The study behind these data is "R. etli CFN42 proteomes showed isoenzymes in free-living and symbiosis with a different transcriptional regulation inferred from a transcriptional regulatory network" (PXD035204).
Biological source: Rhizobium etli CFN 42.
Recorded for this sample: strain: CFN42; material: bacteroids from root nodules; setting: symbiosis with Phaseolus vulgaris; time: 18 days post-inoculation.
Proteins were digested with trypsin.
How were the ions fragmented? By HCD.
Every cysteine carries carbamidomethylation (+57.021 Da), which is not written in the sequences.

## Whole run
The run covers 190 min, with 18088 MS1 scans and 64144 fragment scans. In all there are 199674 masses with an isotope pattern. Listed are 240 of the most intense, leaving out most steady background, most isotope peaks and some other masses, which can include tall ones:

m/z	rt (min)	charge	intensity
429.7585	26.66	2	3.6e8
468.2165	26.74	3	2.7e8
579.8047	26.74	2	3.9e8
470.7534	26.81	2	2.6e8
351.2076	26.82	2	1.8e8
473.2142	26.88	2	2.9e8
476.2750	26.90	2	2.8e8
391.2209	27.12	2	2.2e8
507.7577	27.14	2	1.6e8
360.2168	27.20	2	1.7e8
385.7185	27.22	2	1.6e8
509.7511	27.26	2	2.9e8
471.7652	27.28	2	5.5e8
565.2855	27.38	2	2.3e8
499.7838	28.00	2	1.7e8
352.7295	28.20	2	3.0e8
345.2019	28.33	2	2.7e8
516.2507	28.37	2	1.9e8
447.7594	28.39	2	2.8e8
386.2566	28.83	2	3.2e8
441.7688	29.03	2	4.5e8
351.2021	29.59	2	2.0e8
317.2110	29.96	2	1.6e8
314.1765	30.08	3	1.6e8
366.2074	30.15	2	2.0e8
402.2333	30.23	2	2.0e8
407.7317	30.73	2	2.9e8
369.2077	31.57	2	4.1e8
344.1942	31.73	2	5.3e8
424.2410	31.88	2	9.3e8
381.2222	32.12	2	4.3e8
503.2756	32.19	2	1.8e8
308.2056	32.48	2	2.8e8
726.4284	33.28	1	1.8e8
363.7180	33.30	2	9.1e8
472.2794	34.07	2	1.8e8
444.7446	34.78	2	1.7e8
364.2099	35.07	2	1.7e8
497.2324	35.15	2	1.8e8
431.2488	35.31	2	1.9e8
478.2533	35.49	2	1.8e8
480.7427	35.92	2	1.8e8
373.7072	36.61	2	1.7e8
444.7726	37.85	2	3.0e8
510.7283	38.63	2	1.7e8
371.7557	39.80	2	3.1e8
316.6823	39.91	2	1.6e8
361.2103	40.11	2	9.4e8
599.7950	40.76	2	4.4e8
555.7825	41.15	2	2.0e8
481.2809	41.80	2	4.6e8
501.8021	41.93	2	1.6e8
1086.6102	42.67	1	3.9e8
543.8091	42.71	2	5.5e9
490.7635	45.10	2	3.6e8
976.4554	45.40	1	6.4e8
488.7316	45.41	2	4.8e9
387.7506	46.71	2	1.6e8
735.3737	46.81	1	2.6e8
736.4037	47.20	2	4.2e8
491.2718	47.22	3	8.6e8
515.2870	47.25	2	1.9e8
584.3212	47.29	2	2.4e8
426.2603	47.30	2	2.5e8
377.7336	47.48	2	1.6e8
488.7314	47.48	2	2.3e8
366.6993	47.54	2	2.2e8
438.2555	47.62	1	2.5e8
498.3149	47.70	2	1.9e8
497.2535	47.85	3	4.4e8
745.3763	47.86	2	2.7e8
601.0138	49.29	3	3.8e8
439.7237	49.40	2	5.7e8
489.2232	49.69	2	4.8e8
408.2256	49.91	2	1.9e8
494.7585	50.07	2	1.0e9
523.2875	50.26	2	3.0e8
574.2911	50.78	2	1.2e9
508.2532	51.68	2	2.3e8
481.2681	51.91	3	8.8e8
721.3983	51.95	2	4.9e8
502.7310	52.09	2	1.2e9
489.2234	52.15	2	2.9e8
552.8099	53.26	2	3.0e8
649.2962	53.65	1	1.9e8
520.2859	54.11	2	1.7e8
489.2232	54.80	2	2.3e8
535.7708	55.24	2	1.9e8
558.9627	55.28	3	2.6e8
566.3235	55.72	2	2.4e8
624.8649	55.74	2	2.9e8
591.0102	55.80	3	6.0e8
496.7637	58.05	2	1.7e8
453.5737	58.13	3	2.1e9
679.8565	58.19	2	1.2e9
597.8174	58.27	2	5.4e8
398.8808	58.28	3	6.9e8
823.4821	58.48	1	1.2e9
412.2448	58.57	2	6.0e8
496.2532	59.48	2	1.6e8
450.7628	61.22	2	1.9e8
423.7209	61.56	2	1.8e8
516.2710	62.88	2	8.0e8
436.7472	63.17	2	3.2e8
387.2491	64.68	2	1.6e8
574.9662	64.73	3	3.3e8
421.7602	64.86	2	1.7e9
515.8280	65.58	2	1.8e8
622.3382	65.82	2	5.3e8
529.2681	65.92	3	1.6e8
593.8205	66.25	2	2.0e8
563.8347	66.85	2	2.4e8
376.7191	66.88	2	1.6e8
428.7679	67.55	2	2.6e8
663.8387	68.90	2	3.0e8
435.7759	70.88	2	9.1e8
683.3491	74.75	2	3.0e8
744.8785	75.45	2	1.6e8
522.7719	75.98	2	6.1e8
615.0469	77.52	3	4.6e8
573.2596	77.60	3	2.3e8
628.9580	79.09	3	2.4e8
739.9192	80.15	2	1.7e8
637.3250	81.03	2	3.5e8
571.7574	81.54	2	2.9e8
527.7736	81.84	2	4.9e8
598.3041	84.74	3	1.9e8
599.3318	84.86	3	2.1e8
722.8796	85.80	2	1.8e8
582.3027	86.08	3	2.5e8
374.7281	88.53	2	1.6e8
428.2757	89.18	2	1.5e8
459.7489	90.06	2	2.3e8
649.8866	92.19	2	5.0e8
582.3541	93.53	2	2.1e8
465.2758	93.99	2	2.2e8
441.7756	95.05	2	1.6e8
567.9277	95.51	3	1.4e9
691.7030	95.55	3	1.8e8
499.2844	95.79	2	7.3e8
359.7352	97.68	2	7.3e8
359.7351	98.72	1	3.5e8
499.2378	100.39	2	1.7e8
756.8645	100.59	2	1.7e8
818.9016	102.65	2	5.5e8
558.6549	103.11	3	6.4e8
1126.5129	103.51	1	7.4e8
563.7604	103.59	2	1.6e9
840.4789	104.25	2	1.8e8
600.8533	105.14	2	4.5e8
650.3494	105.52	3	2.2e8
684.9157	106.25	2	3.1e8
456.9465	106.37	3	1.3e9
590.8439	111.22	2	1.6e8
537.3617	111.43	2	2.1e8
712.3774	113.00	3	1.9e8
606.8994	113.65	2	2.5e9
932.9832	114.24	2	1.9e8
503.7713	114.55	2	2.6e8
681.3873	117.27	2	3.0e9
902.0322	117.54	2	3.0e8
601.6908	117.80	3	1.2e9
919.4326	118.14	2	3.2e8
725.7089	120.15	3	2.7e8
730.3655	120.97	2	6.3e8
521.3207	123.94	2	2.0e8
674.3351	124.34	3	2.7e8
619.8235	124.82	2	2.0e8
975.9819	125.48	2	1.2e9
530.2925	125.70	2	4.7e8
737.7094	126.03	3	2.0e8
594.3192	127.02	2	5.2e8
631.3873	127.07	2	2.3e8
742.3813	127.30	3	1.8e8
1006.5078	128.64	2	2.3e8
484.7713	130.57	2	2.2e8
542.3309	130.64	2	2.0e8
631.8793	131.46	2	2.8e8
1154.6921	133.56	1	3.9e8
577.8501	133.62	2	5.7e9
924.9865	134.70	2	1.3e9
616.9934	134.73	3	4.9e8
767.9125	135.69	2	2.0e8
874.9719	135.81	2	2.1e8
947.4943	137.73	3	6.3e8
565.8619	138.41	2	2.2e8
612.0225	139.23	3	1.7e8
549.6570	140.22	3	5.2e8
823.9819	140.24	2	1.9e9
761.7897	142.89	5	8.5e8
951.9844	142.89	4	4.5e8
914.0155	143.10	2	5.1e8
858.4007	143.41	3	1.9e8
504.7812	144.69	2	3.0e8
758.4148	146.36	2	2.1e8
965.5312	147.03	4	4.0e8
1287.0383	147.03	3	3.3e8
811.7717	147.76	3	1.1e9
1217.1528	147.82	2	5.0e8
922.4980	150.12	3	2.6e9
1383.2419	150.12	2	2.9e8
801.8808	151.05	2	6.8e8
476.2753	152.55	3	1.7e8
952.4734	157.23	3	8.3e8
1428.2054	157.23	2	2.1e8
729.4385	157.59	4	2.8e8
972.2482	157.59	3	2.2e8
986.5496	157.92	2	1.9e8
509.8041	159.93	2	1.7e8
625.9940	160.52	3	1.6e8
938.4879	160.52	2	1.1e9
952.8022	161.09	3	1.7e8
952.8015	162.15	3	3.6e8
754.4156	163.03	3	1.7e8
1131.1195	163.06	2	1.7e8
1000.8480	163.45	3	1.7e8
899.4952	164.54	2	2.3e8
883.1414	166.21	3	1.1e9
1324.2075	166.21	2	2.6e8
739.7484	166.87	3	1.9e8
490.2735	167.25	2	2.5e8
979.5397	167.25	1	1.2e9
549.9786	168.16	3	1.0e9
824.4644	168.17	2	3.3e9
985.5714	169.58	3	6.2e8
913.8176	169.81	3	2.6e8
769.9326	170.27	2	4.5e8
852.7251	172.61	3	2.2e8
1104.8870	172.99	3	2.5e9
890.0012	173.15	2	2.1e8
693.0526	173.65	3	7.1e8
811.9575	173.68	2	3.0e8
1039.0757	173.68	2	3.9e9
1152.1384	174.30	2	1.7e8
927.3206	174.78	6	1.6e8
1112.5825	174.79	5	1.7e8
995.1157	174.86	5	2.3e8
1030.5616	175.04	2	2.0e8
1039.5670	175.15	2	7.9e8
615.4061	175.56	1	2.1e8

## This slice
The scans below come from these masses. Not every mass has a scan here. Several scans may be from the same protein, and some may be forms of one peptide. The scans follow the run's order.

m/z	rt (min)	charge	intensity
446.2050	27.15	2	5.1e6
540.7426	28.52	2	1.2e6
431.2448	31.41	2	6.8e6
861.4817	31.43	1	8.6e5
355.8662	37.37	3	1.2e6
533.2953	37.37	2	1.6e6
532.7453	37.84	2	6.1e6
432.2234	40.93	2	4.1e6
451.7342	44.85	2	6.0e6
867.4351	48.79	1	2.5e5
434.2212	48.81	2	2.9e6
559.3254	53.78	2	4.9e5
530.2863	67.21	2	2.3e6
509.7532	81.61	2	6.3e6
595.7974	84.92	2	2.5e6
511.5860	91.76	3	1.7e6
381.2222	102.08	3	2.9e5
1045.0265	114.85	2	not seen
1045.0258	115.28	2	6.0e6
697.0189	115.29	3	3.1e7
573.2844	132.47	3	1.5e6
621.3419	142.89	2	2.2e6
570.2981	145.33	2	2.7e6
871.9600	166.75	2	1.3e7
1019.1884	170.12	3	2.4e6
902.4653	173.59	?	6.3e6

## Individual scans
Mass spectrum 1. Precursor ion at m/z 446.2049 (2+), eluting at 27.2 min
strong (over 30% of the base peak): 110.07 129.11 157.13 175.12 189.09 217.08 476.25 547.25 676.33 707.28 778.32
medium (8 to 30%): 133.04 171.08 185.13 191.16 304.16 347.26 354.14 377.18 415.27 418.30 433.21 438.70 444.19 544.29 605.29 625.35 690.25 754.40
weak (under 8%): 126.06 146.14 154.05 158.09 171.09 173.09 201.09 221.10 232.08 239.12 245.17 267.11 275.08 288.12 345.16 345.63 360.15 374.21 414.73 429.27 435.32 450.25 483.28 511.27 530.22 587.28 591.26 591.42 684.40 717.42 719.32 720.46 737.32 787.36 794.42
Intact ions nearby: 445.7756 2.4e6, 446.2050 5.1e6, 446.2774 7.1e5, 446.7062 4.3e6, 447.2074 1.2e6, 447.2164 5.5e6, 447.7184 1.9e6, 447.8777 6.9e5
Peak identities: 133.04: imm C(cam); 157.13: a2; 158.09: y1-17; 175.12: y1; 185.13: b2; 304.16: y2; 345.16: b3; 345.63: y5-17^2+; 354.14: y5^2+; 433.21: y3; 530.22: y4-17; 547.25: y4; 690.25: y5-17; 707.28: y5; 778.32: y6
Peptide: LACNEER [almost certain]
Source protein: Probable glycine cleavage system T protein (RHE_CH00088, Q2KE22)

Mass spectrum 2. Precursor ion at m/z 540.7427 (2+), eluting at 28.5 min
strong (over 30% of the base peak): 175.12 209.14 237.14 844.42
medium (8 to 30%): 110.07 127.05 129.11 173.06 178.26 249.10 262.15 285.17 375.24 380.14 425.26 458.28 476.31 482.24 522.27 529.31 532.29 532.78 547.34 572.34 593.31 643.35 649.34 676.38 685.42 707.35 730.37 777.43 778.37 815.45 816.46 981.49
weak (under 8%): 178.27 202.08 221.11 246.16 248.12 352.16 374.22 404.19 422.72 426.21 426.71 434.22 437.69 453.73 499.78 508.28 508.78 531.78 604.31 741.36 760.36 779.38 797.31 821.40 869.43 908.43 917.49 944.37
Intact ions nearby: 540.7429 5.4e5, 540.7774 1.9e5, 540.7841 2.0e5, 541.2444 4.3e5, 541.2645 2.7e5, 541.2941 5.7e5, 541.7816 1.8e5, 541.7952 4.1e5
Peak identities: 173.06: b2; 175.12: y1; 262.15: y2; 375.24: y3; 458.28: y4-64; 522.27: y4; 529.31: y5-64; 593.31: y5; 643.35: y6-64; 707.35: y6; 821.40: y7; 908.43: y8
Peptide: GDSNNAM(ox)LSR [almost certain]
Source protein: Threonine--tRNA ligase (thrS, Q2K859)

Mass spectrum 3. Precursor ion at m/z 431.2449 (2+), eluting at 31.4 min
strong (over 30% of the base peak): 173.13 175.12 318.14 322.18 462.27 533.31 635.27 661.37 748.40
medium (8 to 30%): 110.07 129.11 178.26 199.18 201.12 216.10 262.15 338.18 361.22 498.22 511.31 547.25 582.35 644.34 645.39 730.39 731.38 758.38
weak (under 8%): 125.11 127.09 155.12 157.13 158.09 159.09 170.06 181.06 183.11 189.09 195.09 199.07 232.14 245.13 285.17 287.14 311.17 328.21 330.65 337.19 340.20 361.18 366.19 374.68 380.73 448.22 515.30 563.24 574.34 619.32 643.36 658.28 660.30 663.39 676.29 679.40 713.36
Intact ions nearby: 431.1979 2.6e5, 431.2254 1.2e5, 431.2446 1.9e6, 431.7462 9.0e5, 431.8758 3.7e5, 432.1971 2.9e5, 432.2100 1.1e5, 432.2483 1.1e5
Peak identities: 158.09: y1-17; 173.13: a2; 175.12: y1; 183.11: b2-18; 201.12: b2; 216.10: SQ internal; 245.13: y2-17; 262.15: y2; 287.14: SQA internal; 311.17: b3-18; 322.18: y6-18^2+; 361.22: y3; 366.19: y7-17^2+; 462.27: y4; 515.30: y5-18; 533.31: y5; 643.36: y6-18; 644.34: y6-17; 661.37: y6; 730.39: y7-18; 731.38: y7-17; 748.40: y7
Peptide: LSQATVSR [almost certain]
Source protein: Probable transcriptional regulator protein (RHE_CH02395, Q2K7L1)

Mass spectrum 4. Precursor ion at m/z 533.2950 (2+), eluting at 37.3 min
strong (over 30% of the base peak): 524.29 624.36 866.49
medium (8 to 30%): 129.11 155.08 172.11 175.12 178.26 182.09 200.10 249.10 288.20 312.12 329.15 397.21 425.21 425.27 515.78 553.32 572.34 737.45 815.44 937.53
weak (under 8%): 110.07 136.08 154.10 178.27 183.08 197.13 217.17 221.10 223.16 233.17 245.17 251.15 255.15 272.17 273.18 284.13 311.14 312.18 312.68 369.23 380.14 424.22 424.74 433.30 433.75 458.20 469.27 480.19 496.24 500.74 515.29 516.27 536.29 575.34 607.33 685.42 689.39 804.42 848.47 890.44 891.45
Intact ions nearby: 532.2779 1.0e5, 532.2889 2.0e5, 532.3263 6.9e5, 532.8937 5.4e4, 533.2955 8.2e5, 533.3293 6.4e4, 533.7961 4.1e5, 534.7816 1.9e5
Peak identities: 110.07: imm H; 172.11: a2; 175.12: y1; 182.09: b2-18; 183.08: b2-17; 200.10: b2; 223.16: HL-28 internal; 251.15: HL internal; 288.20: y2; 311.14: b3-18; 312.12: b3-17; 312.68: y5^2+; 329.15: b3; 369.23: y6^2+; 424.22: b4-18; 424.74: y7-18^2+; 425.21: b4-17; 425.27: y3; 433.75: y7^2+; 469.27: y8^2+; 496.24: b5-17; 524.29: precursor-18^2+; 536.29: y4-17; 553.32: y4; 607.33: y5-17; 624.36: y5; 737.45: y6; 848.47: y7-18; 866.49: y7; 937.53: y8
Peptide: QAEIAQHLR [almost certain]
Source protein: Probable transcriptional regulator protein (RHE_CH02395, Q2K7L1)

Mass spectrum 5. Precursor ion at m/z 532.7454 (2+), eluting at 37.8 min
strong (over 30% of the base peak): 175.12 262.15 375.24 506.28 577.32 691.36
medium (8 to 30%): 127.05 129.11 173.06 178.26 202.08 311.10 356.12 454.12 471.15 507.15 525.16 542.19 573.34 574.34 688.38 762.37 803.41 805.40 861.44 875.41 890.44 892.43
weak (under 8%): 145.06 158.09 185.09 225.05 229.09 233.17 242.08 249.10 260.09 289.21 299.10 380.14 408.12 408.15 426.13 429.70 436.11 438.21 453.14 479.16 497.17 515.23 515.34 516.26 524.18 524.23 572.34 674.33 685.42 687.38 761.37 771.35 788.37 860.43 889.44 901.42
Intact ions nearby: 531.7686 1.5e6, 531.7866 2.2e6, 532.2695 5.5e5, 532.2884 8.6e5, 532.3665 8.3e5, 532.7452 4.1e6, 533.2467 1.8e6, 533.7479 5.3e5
Against scan 2, the neutral mass is about 15.99 Da lighter. Recurring here: scan 2's b2, y1, y2 and y3. Moved by the same mass: scan 2's y4 to 506.28, y5 to 577.32, y6 to 691.36, y7 to 805.40, y8 to 892.43.
Peak identities: 145.06: a2; 158.09: y1-17; 173.06: b2; 175.12: y1; 202.08: SN internal; 229.09: NN internal; 242.08: b3-18; 260.09: b3; 262.15: y2; 356.12: b4-18; 375.24: y3; 438.21: y8-17^2+; 471.15: b5-17; 506.28: y4; 524.23: precursor-17^2+; 542.19: b6-17; 577.32: y5; 674.33: y6-17; 691.36: y6; 788.37: y7-17; 805.40: y7; 875.41: y8-17; 892.43: y8
Peptide: GDSNNAMLSR [almost certain]
Source protein: Threonine--tRNA ligase (thrS, Q2K859)

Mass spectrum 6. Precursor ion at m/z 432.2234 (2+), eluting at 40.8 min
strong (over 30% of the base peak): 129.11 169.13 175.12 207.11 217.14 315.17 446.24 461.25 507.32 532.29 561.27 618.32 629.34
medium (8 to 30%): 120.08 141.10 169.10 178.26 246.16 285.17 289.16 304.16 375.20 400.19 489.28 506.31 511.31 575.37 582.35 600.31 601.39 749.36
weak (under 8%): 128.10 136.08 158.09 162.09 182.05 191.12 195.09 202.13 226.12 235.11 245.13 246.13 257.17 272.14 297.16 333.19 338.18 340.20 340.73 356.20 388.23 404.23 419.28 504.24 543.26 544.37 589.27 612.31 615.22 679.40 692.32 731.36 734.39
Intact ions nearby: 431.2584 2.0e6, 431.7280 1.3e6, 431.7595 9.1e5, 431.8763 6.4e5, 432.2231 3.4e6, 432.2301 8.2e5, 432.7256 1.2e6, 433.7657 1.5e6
Peak identities: 120.08: imm F; 158.09: y1-17; 175.12: y1; 207.11: a2; 226.12: PAG internal; 235.11: b2; 297.16: PAGA internal; 315.17: y7^2+; 333.19: y3; 404.23: y4; 461.25: y5; 532.29: y6; 612.31: y7-17; 629.34: y7
Peptide: SFPAGATGR [highly likely]
Source protein: Threonine--tRNA ligase (thrS, Q2K859)

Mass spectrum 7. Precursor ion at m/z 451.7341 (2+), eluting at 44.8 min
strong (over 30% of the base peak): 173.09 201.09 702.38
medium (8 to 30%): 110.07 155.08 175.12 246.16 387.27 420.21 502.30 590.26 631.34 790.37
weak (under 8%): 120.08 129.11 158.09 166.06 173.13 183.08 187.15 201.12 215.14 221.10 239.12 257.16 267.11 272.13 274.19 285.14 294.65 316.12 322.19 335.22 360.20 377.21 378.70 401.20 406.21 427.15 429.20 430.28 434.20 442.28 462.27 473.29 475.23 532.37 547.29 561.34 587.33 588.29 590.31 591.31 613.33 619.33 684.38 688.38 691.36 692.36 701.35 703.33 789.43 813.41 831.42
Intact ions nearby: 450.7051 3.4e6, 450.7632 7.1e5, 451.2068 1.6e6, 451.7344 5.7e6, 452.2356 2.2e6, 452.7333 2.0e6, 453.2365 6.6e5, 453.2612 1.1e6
Peak identities: 158.09: y1-17; 173.09: a2; 175.12: y1; 183.08: b2-18; 201.09: b2; 257.16: y2-17; 272.13: b3; 274.19: y2; 316.12: AED internal; 387.27: y3; 429.20: AEDI internal; 502.30: y4; 613.33: y5-18; 631.34: y5; 684.38: y6-18; 702.38: y6; 813.41: y7-18; 831.42: y7
Peptide: AEAEDIVR [almost certain]
Source protein: Probable transcriptional regulator protein (RHE_CH02395, Q2K7L1)

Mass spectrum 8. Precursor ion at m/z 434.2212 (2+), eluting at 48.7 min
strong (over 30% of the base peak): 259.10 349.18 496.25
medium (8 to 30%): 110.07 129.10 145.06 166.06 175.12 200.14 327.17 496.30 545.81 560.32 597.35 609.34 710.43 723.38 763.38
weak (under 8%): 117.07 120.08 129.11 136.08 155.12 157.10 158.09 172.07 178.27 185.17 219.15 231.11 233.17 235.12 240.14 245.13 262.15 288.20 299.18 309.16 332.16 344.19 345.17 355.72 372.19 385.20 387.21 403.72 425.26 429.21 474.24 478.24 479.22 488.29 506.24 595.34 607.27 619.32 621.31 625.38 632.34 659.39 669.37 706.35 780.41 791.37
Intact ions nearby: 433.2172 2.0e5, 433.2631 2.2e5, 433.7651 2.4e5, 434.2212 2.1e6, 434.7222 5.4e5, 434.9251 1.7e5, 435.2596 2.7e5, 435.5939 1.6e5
Peak identities: 117.07: a2; 120.08: imm F; 145.06: b2; 158.09: y1-17; 172.07: GN internal; 175.12: y1; 231.11: a3; 245.13: y2-17; 259.10: b3; 262.15: y2; 332.16: y3-17; 344.19: a4; 349.18: y3; 372.19: b4; 478.24: y4-18; 479.22: y4-17; 496.25: y4; 609.34: y5; 706.35: y6-17; 723.38: y6; 763.38: y7-17; 780.41: y7
Peptide: SGNIFSSR [almost certain]
Source protein: Probable transcriptional regulator protein (RHE_CH02395, Q2K7L1)
Apparently also in the isolation window: GVLTAHLR, charge 2, m/z 433.77; its peaks: 157.10: b2; 288.20: y2; 425.26: y3; 496.30: y4; 597.35: y5; 710.43: y6

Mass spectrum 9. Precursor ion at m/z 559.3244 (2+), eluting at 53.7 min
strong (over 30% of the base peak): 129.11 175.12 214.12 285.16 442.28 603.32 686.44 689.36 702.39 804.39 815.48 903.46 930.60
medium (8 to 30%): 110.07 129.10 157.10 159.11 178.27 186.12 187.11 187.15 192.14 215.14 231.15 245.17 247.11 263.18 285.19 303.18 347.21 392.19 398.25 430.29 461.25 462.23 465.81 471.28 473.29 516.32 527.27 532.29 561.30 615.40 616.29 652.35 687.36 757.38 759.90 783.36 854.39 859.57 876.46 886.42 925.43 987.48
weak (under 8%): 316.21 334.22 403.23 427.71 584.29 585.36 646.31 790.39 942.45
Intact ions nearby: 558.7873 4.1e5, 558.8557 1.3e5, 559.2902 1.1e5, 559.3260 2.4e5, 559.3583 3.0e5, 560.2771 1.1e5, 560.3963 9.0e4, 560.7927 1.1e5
Peak identities: no assignments
Peptide: unidentified
Seems to contain ions of: GGVVDQVDATR, charge 2, m/z 558.79; its peaks: 175.12: y1; 214.12: b3; 347.21: y3; 462.23: y4; 561.30: y5; 689.36: y6; 804.39: y7; 903.46: y8; 942.45: b10

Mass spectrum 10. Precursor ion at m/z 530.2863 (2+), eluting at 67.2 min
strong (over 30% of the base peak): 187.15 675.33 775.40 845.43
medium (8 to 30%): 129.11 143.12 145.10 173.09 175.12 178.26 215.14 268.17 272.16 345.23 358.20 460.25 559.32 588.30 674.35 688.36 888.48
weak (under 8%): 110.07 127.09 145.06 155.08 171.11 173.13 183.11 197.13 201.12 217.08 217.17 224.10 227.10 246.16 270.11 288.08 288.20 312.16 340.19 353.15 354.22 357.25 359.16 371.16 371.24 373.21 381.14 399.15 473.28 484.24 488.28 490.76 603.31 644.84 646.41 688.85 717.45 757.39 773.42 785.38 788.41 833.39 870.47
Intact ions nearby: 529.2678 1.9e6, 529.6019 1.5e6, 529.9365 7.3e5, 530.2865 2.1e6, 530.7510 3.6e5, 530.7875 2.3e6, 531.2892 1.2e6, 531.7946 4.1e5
Peak identities: 143.12: IG-28 internal; 145.06: SG internal; 171.11: IG internal; 173.13: IS-28 internal; 175.12: y1; 183.11: IS-18 internal; 187.15: a2; 197.13: b2-18; 201.12: IS internal; 215.14: b2; 272.16: b3; 354.22: y3-17; 371.24: y3; 588.30: y5; 675.33: y6; 788.41: y7; 845.43: y8
Peptide: TIGISGCPVR [almost certain]
Source protein: Probable glycine cleavage system T protein (RHE_CH00088, Q2KE22)
Apparently also in the isolation window: ATLSEVDVAR, charge 2, m/z 530.79; its peaks: 173.09: b2; 246.16: y2; 345.23: y3; 373.21: b4; 460.25: y4; 559.32: y5; 688.36: y6; 775.40: y7; 888.48: y8

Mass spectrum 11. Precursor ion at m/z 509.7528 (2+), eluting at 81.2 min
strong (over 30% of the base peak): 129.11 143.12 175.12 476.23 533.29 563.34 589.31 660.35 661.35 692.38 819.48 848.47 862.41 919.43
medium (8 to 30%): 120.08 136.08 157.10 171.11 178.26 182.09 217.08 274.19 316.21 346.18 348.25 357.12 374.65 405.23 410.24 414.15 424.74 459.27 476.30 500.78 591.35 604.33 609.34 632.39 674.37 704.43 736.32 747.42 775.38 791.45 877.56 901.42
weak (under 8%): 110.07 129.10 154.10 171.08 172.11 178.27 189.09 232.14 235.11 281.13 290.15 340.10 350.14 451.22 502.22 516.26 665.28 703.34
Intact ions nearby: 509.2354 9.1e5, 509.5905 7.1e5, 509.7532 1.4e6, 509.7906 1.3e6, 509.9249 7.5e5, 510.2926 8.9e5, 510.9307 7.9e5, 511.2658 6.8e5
Peak identities: 129.10: a2; 157.10: b2; 175.12: y1; 290.15: y2; 451.22: y8-18^2+; 476.23: y3; 589.31: y4; 660.35: y5; 775.38: y6; 862.41: y7; 901.42: y8-18; 919.43: y8
Peptide: VGSDALWDR [almost certain]
Source protein: Threonine--tRNA ligase (thrS, Q2K859)

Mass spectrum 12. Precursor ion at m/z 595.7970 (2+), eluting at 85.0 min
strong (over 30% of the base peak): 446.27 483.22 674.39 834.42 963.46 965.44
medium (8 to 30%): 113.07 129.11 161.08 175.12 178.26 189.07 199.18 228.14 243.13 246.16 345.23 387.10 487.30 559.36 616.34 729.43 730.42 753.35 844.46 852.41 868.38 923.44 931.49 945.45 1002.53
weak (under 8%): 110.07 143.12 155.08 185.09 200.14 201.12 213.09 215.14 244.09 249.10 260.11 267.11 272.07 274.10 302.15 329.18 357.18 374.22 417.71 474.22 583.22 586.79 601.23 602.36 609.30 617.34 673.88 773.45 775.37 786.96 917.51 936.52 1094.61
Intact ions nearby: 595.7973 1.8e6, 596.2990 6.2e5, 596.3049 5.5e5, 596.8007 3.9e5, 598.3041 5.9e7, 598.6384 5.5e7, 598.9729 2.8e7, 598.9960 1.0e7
Peak identities: 175.12: y1; 200.14: a3; 201.12: TV internal; 215.14: LT internal; 228.14: b3; 243.13: IE internal; 246.16: y2; 329.18: y6-17^2+; 345.23: y3; 357.18: b4; 417.71: y7^2+; 446.27: y4; 559.36: y5; 586.79: precursor-18^2+; 674.39: y6; 834.42: y7; 963.46: y8
Peptide: GGIECDLTVAR [almost certain]
Source protein: Probable glycine cleavage system T protein (RHE_CH00088, Q2KE22)

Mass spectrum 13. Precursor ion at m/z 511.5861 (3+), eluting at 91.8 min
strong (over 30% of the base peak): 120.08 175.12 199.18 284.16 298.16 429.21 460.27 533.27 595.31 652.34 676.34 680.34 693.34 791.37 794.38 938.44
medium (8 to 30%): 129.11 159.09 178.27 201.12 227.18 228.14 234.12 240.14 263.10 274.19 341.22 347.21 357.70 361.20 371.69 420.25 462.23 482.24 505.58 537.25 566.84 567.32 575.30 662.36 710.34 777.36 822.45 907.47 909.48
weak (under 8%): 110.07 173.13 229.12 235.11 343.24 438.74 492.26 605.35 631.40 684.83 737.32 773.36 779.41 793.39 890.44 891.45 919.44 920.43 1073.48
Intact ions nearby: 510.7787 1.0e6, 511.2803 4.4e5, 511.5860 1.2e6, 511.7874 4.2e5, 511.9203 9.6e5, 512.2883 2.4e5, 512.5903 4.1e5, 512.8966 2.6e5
Peak identities: 110.07: imm H; 120.08: imm F; 159.09: imm W; 175.12: y1; 235.11: FD-28 internal; 263.10: FD internal; 274.19: y2; 298.16: b5^2+; 361.20: b3; 371.69: b6^2+; 429.21: b7^2+; 460.27: y3; 505.58: precursor-18^3+; 537.25: b9^2+; 567.32: a5; 575.30: y4; 595.31: b5; 676.34: y5; 684.83: y11-17^2+; 693.34: y11^2+; 773.36: y6-18; 791.37: y6; 920.43: y7-18; 938.44: y7; 1073.48: b9
Peptide: FGRPHFDTDWVR [almost certain]
Source protein: Probable glycine cleavage system T protein (RHE_CH00088, Q2KE22)
Apparently also in the isolation window: LSGLGLSGYR, charge 2, m/z 511.79; its peaks: 201.12: b2; 482.24: y4; 652.34: y6; 822.45: y8; 909.48: y9

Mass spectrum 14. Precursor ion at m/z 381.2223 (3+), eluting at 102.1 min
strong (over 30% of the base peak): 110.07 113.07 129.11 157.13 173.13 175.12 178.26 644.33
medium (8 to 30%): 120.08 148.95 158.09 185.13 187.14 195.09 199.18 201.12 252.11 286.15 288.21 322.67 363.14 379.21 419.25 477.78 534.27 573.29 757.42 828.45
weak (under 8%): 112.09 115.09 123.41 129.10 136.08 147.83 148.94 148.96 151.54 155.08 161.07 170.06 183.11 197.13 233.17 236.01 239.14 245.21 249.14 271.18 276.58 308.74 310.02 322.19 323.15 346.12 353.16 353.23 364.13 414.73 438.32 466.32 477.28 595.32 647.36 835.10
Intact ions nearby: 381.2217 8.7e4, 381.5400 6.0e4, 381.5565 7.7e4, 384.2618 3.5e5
Peak identities: 110.07: imm H; 112.09: imm R-17; 120.08: imm F; 157.13: IA-28 internal; 158.09: y1-17; 173.13: a2; 175.12: y1; 183.11: b2-18; 185.13: IA internal; 201.12: b2; 252.11: NH internal; 322.19: y2; 322.67: y5^2+; 323.15: ANH internal; 379.21: y6^2+; 414.73: y7^2+; 573.29: y4; 644.33: y5; 757.42: y6; 828.45: y7
Peptide: SLIALANHFR [almost certain]
Source protein: Probable Mg-chelatase protein (RHE_CH00323, Q2KDE1)

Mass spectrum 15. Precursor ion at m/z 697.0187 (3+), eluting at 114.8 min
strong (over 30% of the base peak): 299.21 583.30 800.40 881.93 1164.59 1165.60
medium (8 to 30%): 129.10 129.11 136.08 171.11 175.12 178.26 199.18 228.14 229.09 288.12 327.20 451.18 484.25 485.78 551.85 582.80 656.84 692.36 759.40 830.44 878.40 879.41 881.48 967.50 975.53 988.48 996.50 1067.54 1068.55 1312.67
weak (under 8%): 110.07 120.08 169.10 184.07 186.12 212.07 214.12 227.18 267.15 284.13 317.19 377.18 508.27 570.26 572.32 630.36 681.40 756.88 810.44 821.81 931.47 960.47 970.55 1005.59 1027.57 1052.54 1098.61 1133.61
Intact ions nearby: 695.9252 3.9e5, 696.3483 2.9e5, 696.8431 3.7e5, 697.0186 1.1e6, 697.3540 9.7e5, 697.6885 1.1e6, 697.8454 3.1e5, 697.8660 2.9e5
Peak identities: 110.07: imm H; 120.08: imm F; 136.08: imm Y; 171.11: b2; 175.12: y1; 214.12: GGV internal; 228.14: b3; 288.12: SEA internal; 299.21: a4; 317.19: y3; 327.20: b4; 377.18: GGVY internal; 451.18: YSEA internal; 484.25: y9^2+; 583.30: y11^2+; 630.36: y6; 656.84: y12^2+; 692.36: y13^2+; 756.88: y14^2+; 759.40: y7; 800.40: y15^2+; 830.44: y8; 881.93: y16^2+; 931.47: y17^2+; 967.50: y9; 988.48: y19^2+; 1068.55: y10; 1165.60: y11; 1312.67: y12
Peptide: LGGVYSEAFPTHAEALEAAR [almost certain]
Source protein: Hypothetical conserved protein (RHE_CH02992, Q2K5X7)

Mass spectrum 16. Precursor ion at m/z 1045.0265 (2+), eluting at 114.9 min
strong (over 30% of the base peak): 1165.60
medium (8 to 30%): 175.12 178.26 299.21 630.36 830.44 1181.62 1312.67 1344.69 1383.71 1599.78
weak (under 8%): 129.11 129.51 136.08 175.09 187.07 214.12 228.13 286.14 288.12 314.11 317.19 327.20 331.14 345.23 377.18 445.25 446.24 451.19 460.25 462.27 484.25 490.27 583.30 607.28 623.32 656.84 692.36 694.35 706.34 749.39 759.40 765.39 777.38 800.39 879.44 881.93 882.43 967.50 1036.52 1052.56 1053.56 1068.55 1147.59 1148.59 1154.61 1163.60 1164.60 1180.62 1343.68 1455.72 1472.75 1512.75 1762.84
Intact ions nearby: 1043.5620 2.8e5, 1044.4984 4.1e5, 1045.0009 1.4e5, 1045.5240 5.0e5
Same neutral mass as scan 15, at another charge and at about the same time. Shared peaks include scan 15's y10, y11, y11^2+, y12, y12^2+, y13^2+, y15^2+ and y16^2+.
Peak identities: 136.08: imm Y; 175.12: y1; 214.12: GGV internal; 228.13: b3; 288.12: SEA internal; 299.21: a4; 317.19: y3; 327.20: b4; 377.18: GGVY internal; 446.24: y4; 451.19: YSEA internal; 462.27: a5; 490.27: b5; 583.30: y11^2+; 607.28: PTHAEA internal; 630.36: y6; 656.84: y12^2+; 692.36: y13^2+; 706.34: b7; 749.39: a8; 759.40: y7; 777.38: b8; 800.39: y15^2+; 830.44: y8; 881.93: y16^2+; 882.43: y16^2+ iso1; 967.50: y9; 1036.52: precursor-17^2+; 1068.55: y10; 1147.59: y11-18; 1148.59: y11-18 iso1; 1165.60: y11; 1312.67: y12; 1383.71: y13; 1512.75: y14; 1599.78: y15; 1762.84: y16
Peptide: LGGVYSEAFPTHAEALEAAR [almost certain]
Source protein: Hypothetical conserved protein (RHE_CH02992, Q2K5X7)

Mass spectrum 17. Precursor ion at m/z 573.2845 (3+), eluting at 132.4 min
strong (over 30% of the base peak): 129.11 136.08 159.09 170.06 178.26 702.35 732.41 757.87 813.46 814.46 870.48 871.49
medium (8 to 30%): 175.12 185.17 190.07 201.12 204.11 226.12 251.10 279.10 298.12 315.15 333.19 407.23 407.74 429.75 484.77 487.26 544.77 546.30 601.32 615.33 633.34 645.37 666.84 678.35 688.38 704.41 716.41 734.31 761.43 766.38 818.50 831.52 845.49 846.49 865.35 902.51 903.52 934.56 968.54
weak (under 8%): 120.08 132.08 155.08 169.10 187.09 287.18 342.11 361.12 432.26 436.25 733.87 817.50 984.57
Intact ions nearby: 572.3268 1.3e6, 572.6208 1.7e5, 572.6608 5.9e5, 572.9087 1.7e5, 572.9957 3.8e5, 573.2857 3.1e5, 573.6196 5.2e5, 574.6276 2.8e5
Peak identities: 159.09: imm W; 175.12: y1; 287.18: y4^2+; 298.12: b2-17; 315.15: b2; 429.75: y7^2+; 487.26: y8^2+; 544.77: y9^2+; 601.32: y10^2+; 666.84: y11^2+; 688.38: y5; 702.35: y12^2+; 757.87: y13-17^2+; 766.38: y13^2+
Peptide: WQAMLDDVADEIRR [almost certain]
Source protein: Hypothetical conserved protein (RHE_CH04013, Q2K329)
Apparently also in the isolation window: RLDFTVIGPAVNVASR, charge 3, m/z 572.33; its peaks: 333.19: y3; 432.26: y4; 546.30: y5; 633.34: b5; 645.37: y6; 716.41: y7; 732.41: b6; 813.46: y8; 845.49: b7; 870.48: y9; 902.51: b8

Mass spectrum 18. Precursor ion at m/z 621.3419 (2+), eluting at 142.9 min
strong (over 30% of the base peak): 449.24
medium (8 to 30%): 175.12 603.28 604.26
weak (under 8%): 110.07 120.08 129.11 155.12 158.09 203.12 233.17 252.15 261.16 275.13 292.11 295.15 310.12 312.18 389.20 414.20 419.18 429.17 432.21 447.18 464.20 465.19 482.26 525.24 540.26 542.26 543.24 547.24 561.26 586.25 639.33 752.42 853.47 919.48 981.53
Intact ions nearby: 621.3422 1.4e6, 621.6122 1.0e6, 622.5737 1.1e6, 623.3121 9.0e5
Peak identities: 120.08: imm F; 158.09: y1-17; 175.12: y1; 233.17: a2; 261.16: b2; 482.26: y8-18^2+; 540.26: y4; 639.33: y5; 752.42: y6; 853.47: y7; 981.53: y8
Peptide: IFQTLVAYMR [almost certain]
Source protein: Threonine--tRNA ligase (thrS, Q2K859)

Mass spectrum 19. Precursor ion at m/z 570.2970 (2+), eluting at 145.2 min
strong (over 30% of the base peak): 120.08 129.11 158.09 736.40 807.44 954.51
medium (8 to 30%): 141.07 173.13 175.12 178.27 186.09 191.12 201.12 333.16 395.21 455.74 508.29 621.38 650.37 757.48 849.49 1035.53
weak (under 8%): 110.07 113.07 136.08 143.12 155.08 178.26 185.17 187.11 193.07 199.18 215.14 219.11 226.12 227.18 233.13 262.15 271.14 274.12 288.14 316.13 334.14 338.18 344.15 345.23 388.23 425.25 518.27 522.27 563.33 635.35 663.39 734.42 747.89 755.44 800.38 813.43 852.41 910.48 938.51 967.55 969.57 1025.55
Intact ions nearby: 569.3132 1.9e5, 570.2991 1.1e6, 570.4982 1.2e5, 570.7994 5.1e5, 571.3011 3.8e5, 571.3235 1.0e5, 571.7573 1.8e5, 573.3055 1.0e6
Peak identities: 120.08: imm F; 136.08: imm Y; 158.09: a2; 175.12: y1; 186.09: b2; 191.12: AF-28 internal; 199.18: LL-28 internal; 219.11: AF internal; 227.18: LL internal; 316.13: b3-17; 333.16: b3; 334.14: FAD internal; 338.18: y2; 395.21: y3; 508.29: y4; 621.38: y5; 736.40: y6; 807.44: y7; 954.51: y8; 1025.55: y9
Peptide: NAFADLLGYR [almost certain]
Source protein: Hypothetical conserved protein (RHE_CH04013, Q2K329)

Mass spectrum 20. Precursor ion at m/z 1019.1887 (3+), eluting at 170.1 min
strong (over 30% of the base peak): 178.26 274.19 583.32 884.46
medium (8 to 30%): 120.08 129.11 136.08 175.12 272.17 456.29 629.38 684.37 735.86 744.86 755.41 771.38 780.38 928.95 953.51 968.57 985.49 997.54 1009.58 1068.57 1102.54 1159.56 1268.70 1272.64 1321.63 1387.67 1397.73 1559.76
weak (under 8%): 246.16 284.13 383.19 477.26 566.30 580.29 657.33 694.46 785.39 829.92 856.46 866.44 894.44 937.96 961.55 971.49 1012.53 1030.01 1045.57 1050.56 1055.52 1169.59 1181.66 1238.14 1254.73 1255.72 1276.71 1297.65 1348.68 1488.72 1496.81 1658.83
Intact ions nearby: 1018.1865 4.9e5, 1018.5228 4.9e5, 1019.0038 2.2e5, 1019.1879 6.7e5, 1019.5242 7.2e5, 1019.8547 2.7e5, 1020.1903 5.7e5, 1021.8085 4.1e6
Peak identities: 175.12: y1; 274.19: y2; 566.30: y5-17; 580.29: b11^2+; 583.32: y5; 657.33: b6; 684.37: y6; 735.86: b14-18^2+; 744.86: b14^2+; 755.41: y7; 771.38: b15-18^2+; 780.38: b15^2+; 785.39: b7; 829.92: b16^2+; 884.46: b8; 894.44: b17^2+; 928.95: b18-18^2+; 937.96: b18^2+; 971.49: b9; 985.49: b19-18^2+; 997.54: y9; 1030.01: b20^2+; 1050.56: y10-18; 1068.57: y10; 1102.54: b10; 1159.56: b11; 1181.66: y11; 1268.70: y12; 1272.64: b12; 1387.67: b13; 1397.73: y13; 1488.72: b14; 1496.81: y14; 1559.76: b15; 1658.83: b16
Peptide: RLGSQDQVSMGLDTAVESLALEATPPDVR [almost certain]
Source protein: Threonine--tRNA ligase (thrS, Q2K859)

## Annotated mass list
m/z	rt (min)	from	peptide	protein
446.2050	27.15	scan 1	LACNEER	Probable glycine cleavage system T protein (Q2KE22)
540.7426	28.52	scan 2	GDSNNAM(ox)LSR	thrS
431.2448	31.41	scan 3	LSQATVSR	Probable transcriptional regulator protein (Q2K7L1)
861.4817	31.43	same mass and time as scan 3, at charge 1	LSQATVSR	Probable transcriptional regulator protein (Q2K7L1)
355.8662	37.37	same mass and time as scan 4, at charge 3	QAEIAQHLR	Probable transcriptional regulator protein (Q2K7L1)
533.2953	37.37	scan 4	QAEIAQHLR	Probable transcriptional regulator protein (Q2K7L1)
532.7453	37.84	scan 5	GDSNNAMLSR	thrS
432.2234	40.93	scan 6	SFPAGATGR	thrS
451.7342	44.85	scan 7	AEAEDIVR	Probable transcriptional regulator protein (Q2K7L1)
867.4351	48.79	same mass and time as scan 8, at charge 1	SGNIFSSR	Probable transcriptional regulator protein (Q2K7L1)
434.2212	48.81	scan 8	SGNIFSSR	Probable transcriptional regulator protein (Q2K7L1)
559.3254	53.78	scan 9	unknown	-
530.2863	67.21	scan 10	TIGISGCPVR	Probable glycine cleavage system T protein (Q2KE22)
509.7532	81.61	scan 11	VGSDALWDR	thrS
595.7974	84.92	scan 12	GGIECDLTVAR	Probable glycine cleavage system T protein (Q2KE22)
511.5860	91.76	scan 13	FGRPHFDTDWVR	Probable glycine cleavage system T protein (Q2KE22)
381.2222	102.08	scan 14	SLIALANHFR	Probable Mg-chelatase protein (Q2KDE1)
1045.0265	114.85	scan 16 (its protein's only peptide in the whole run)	LGGVYSEAFPTHAEALEAAR	Hypothetical conserved protein (Q2K5X7) (rests on one peptide)
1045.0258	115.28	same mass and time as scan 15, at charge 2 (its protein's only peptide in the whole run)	LGGVYSEAFPTHAEALEAAR	Hypothetical conserved protein (Q2K5X7) (rests on one peptide)
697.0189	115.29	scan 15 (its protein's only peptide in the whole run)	LGGVYSEAFPTHAEALEAAR	Hypothetical conserved protein (Q2K5X7) (rests on one peptide)
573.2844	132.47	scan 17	WQAMLDDVADEIRR	Hypothetical conserved protein (Q2K329)
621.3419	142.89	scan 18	IFQTLVAYMR	thrS
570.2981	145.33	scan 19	NAFADLLGYR	Hypothetical conserved protein (Q2K329)
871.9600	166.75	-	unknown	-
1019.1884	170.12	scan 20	RLGSQDQVSMGLDTAVESLALEATPPDVR	thrS
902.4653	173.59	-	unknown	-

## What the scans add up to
- Scans 1, 10, 12 and 13: 4 peptides of Probable glycine cleavage system T protein (RHE_CH00088, Q2KE22). These scans cover residues 96-102, 383-394, 530-540 and 615-624 of its 816 residues.
- Scans 2, 5, 6, 11, 18 and 20: 5 peptides of Threonine--tRNA ligase (thrS, Q2K859). These scans cover residues 16-24, 210-219, 275-284, 441-449 and 629-657 of its 668 residues.
- Scans 3, 4, 7 and 8: 4 peptides of Probable transcriptional regulator protein (RHE_CH02395, Q2K7L1). These scans cover residues 24-40, 45-52 and 224-231 of its 316 residues.
- Scans 17 and 19: 2 peptides of Hypothetical conserved protein (RHE_CH04013, Q2K329). These scans cover residues 159-168 and 196-209 of its 240 residues.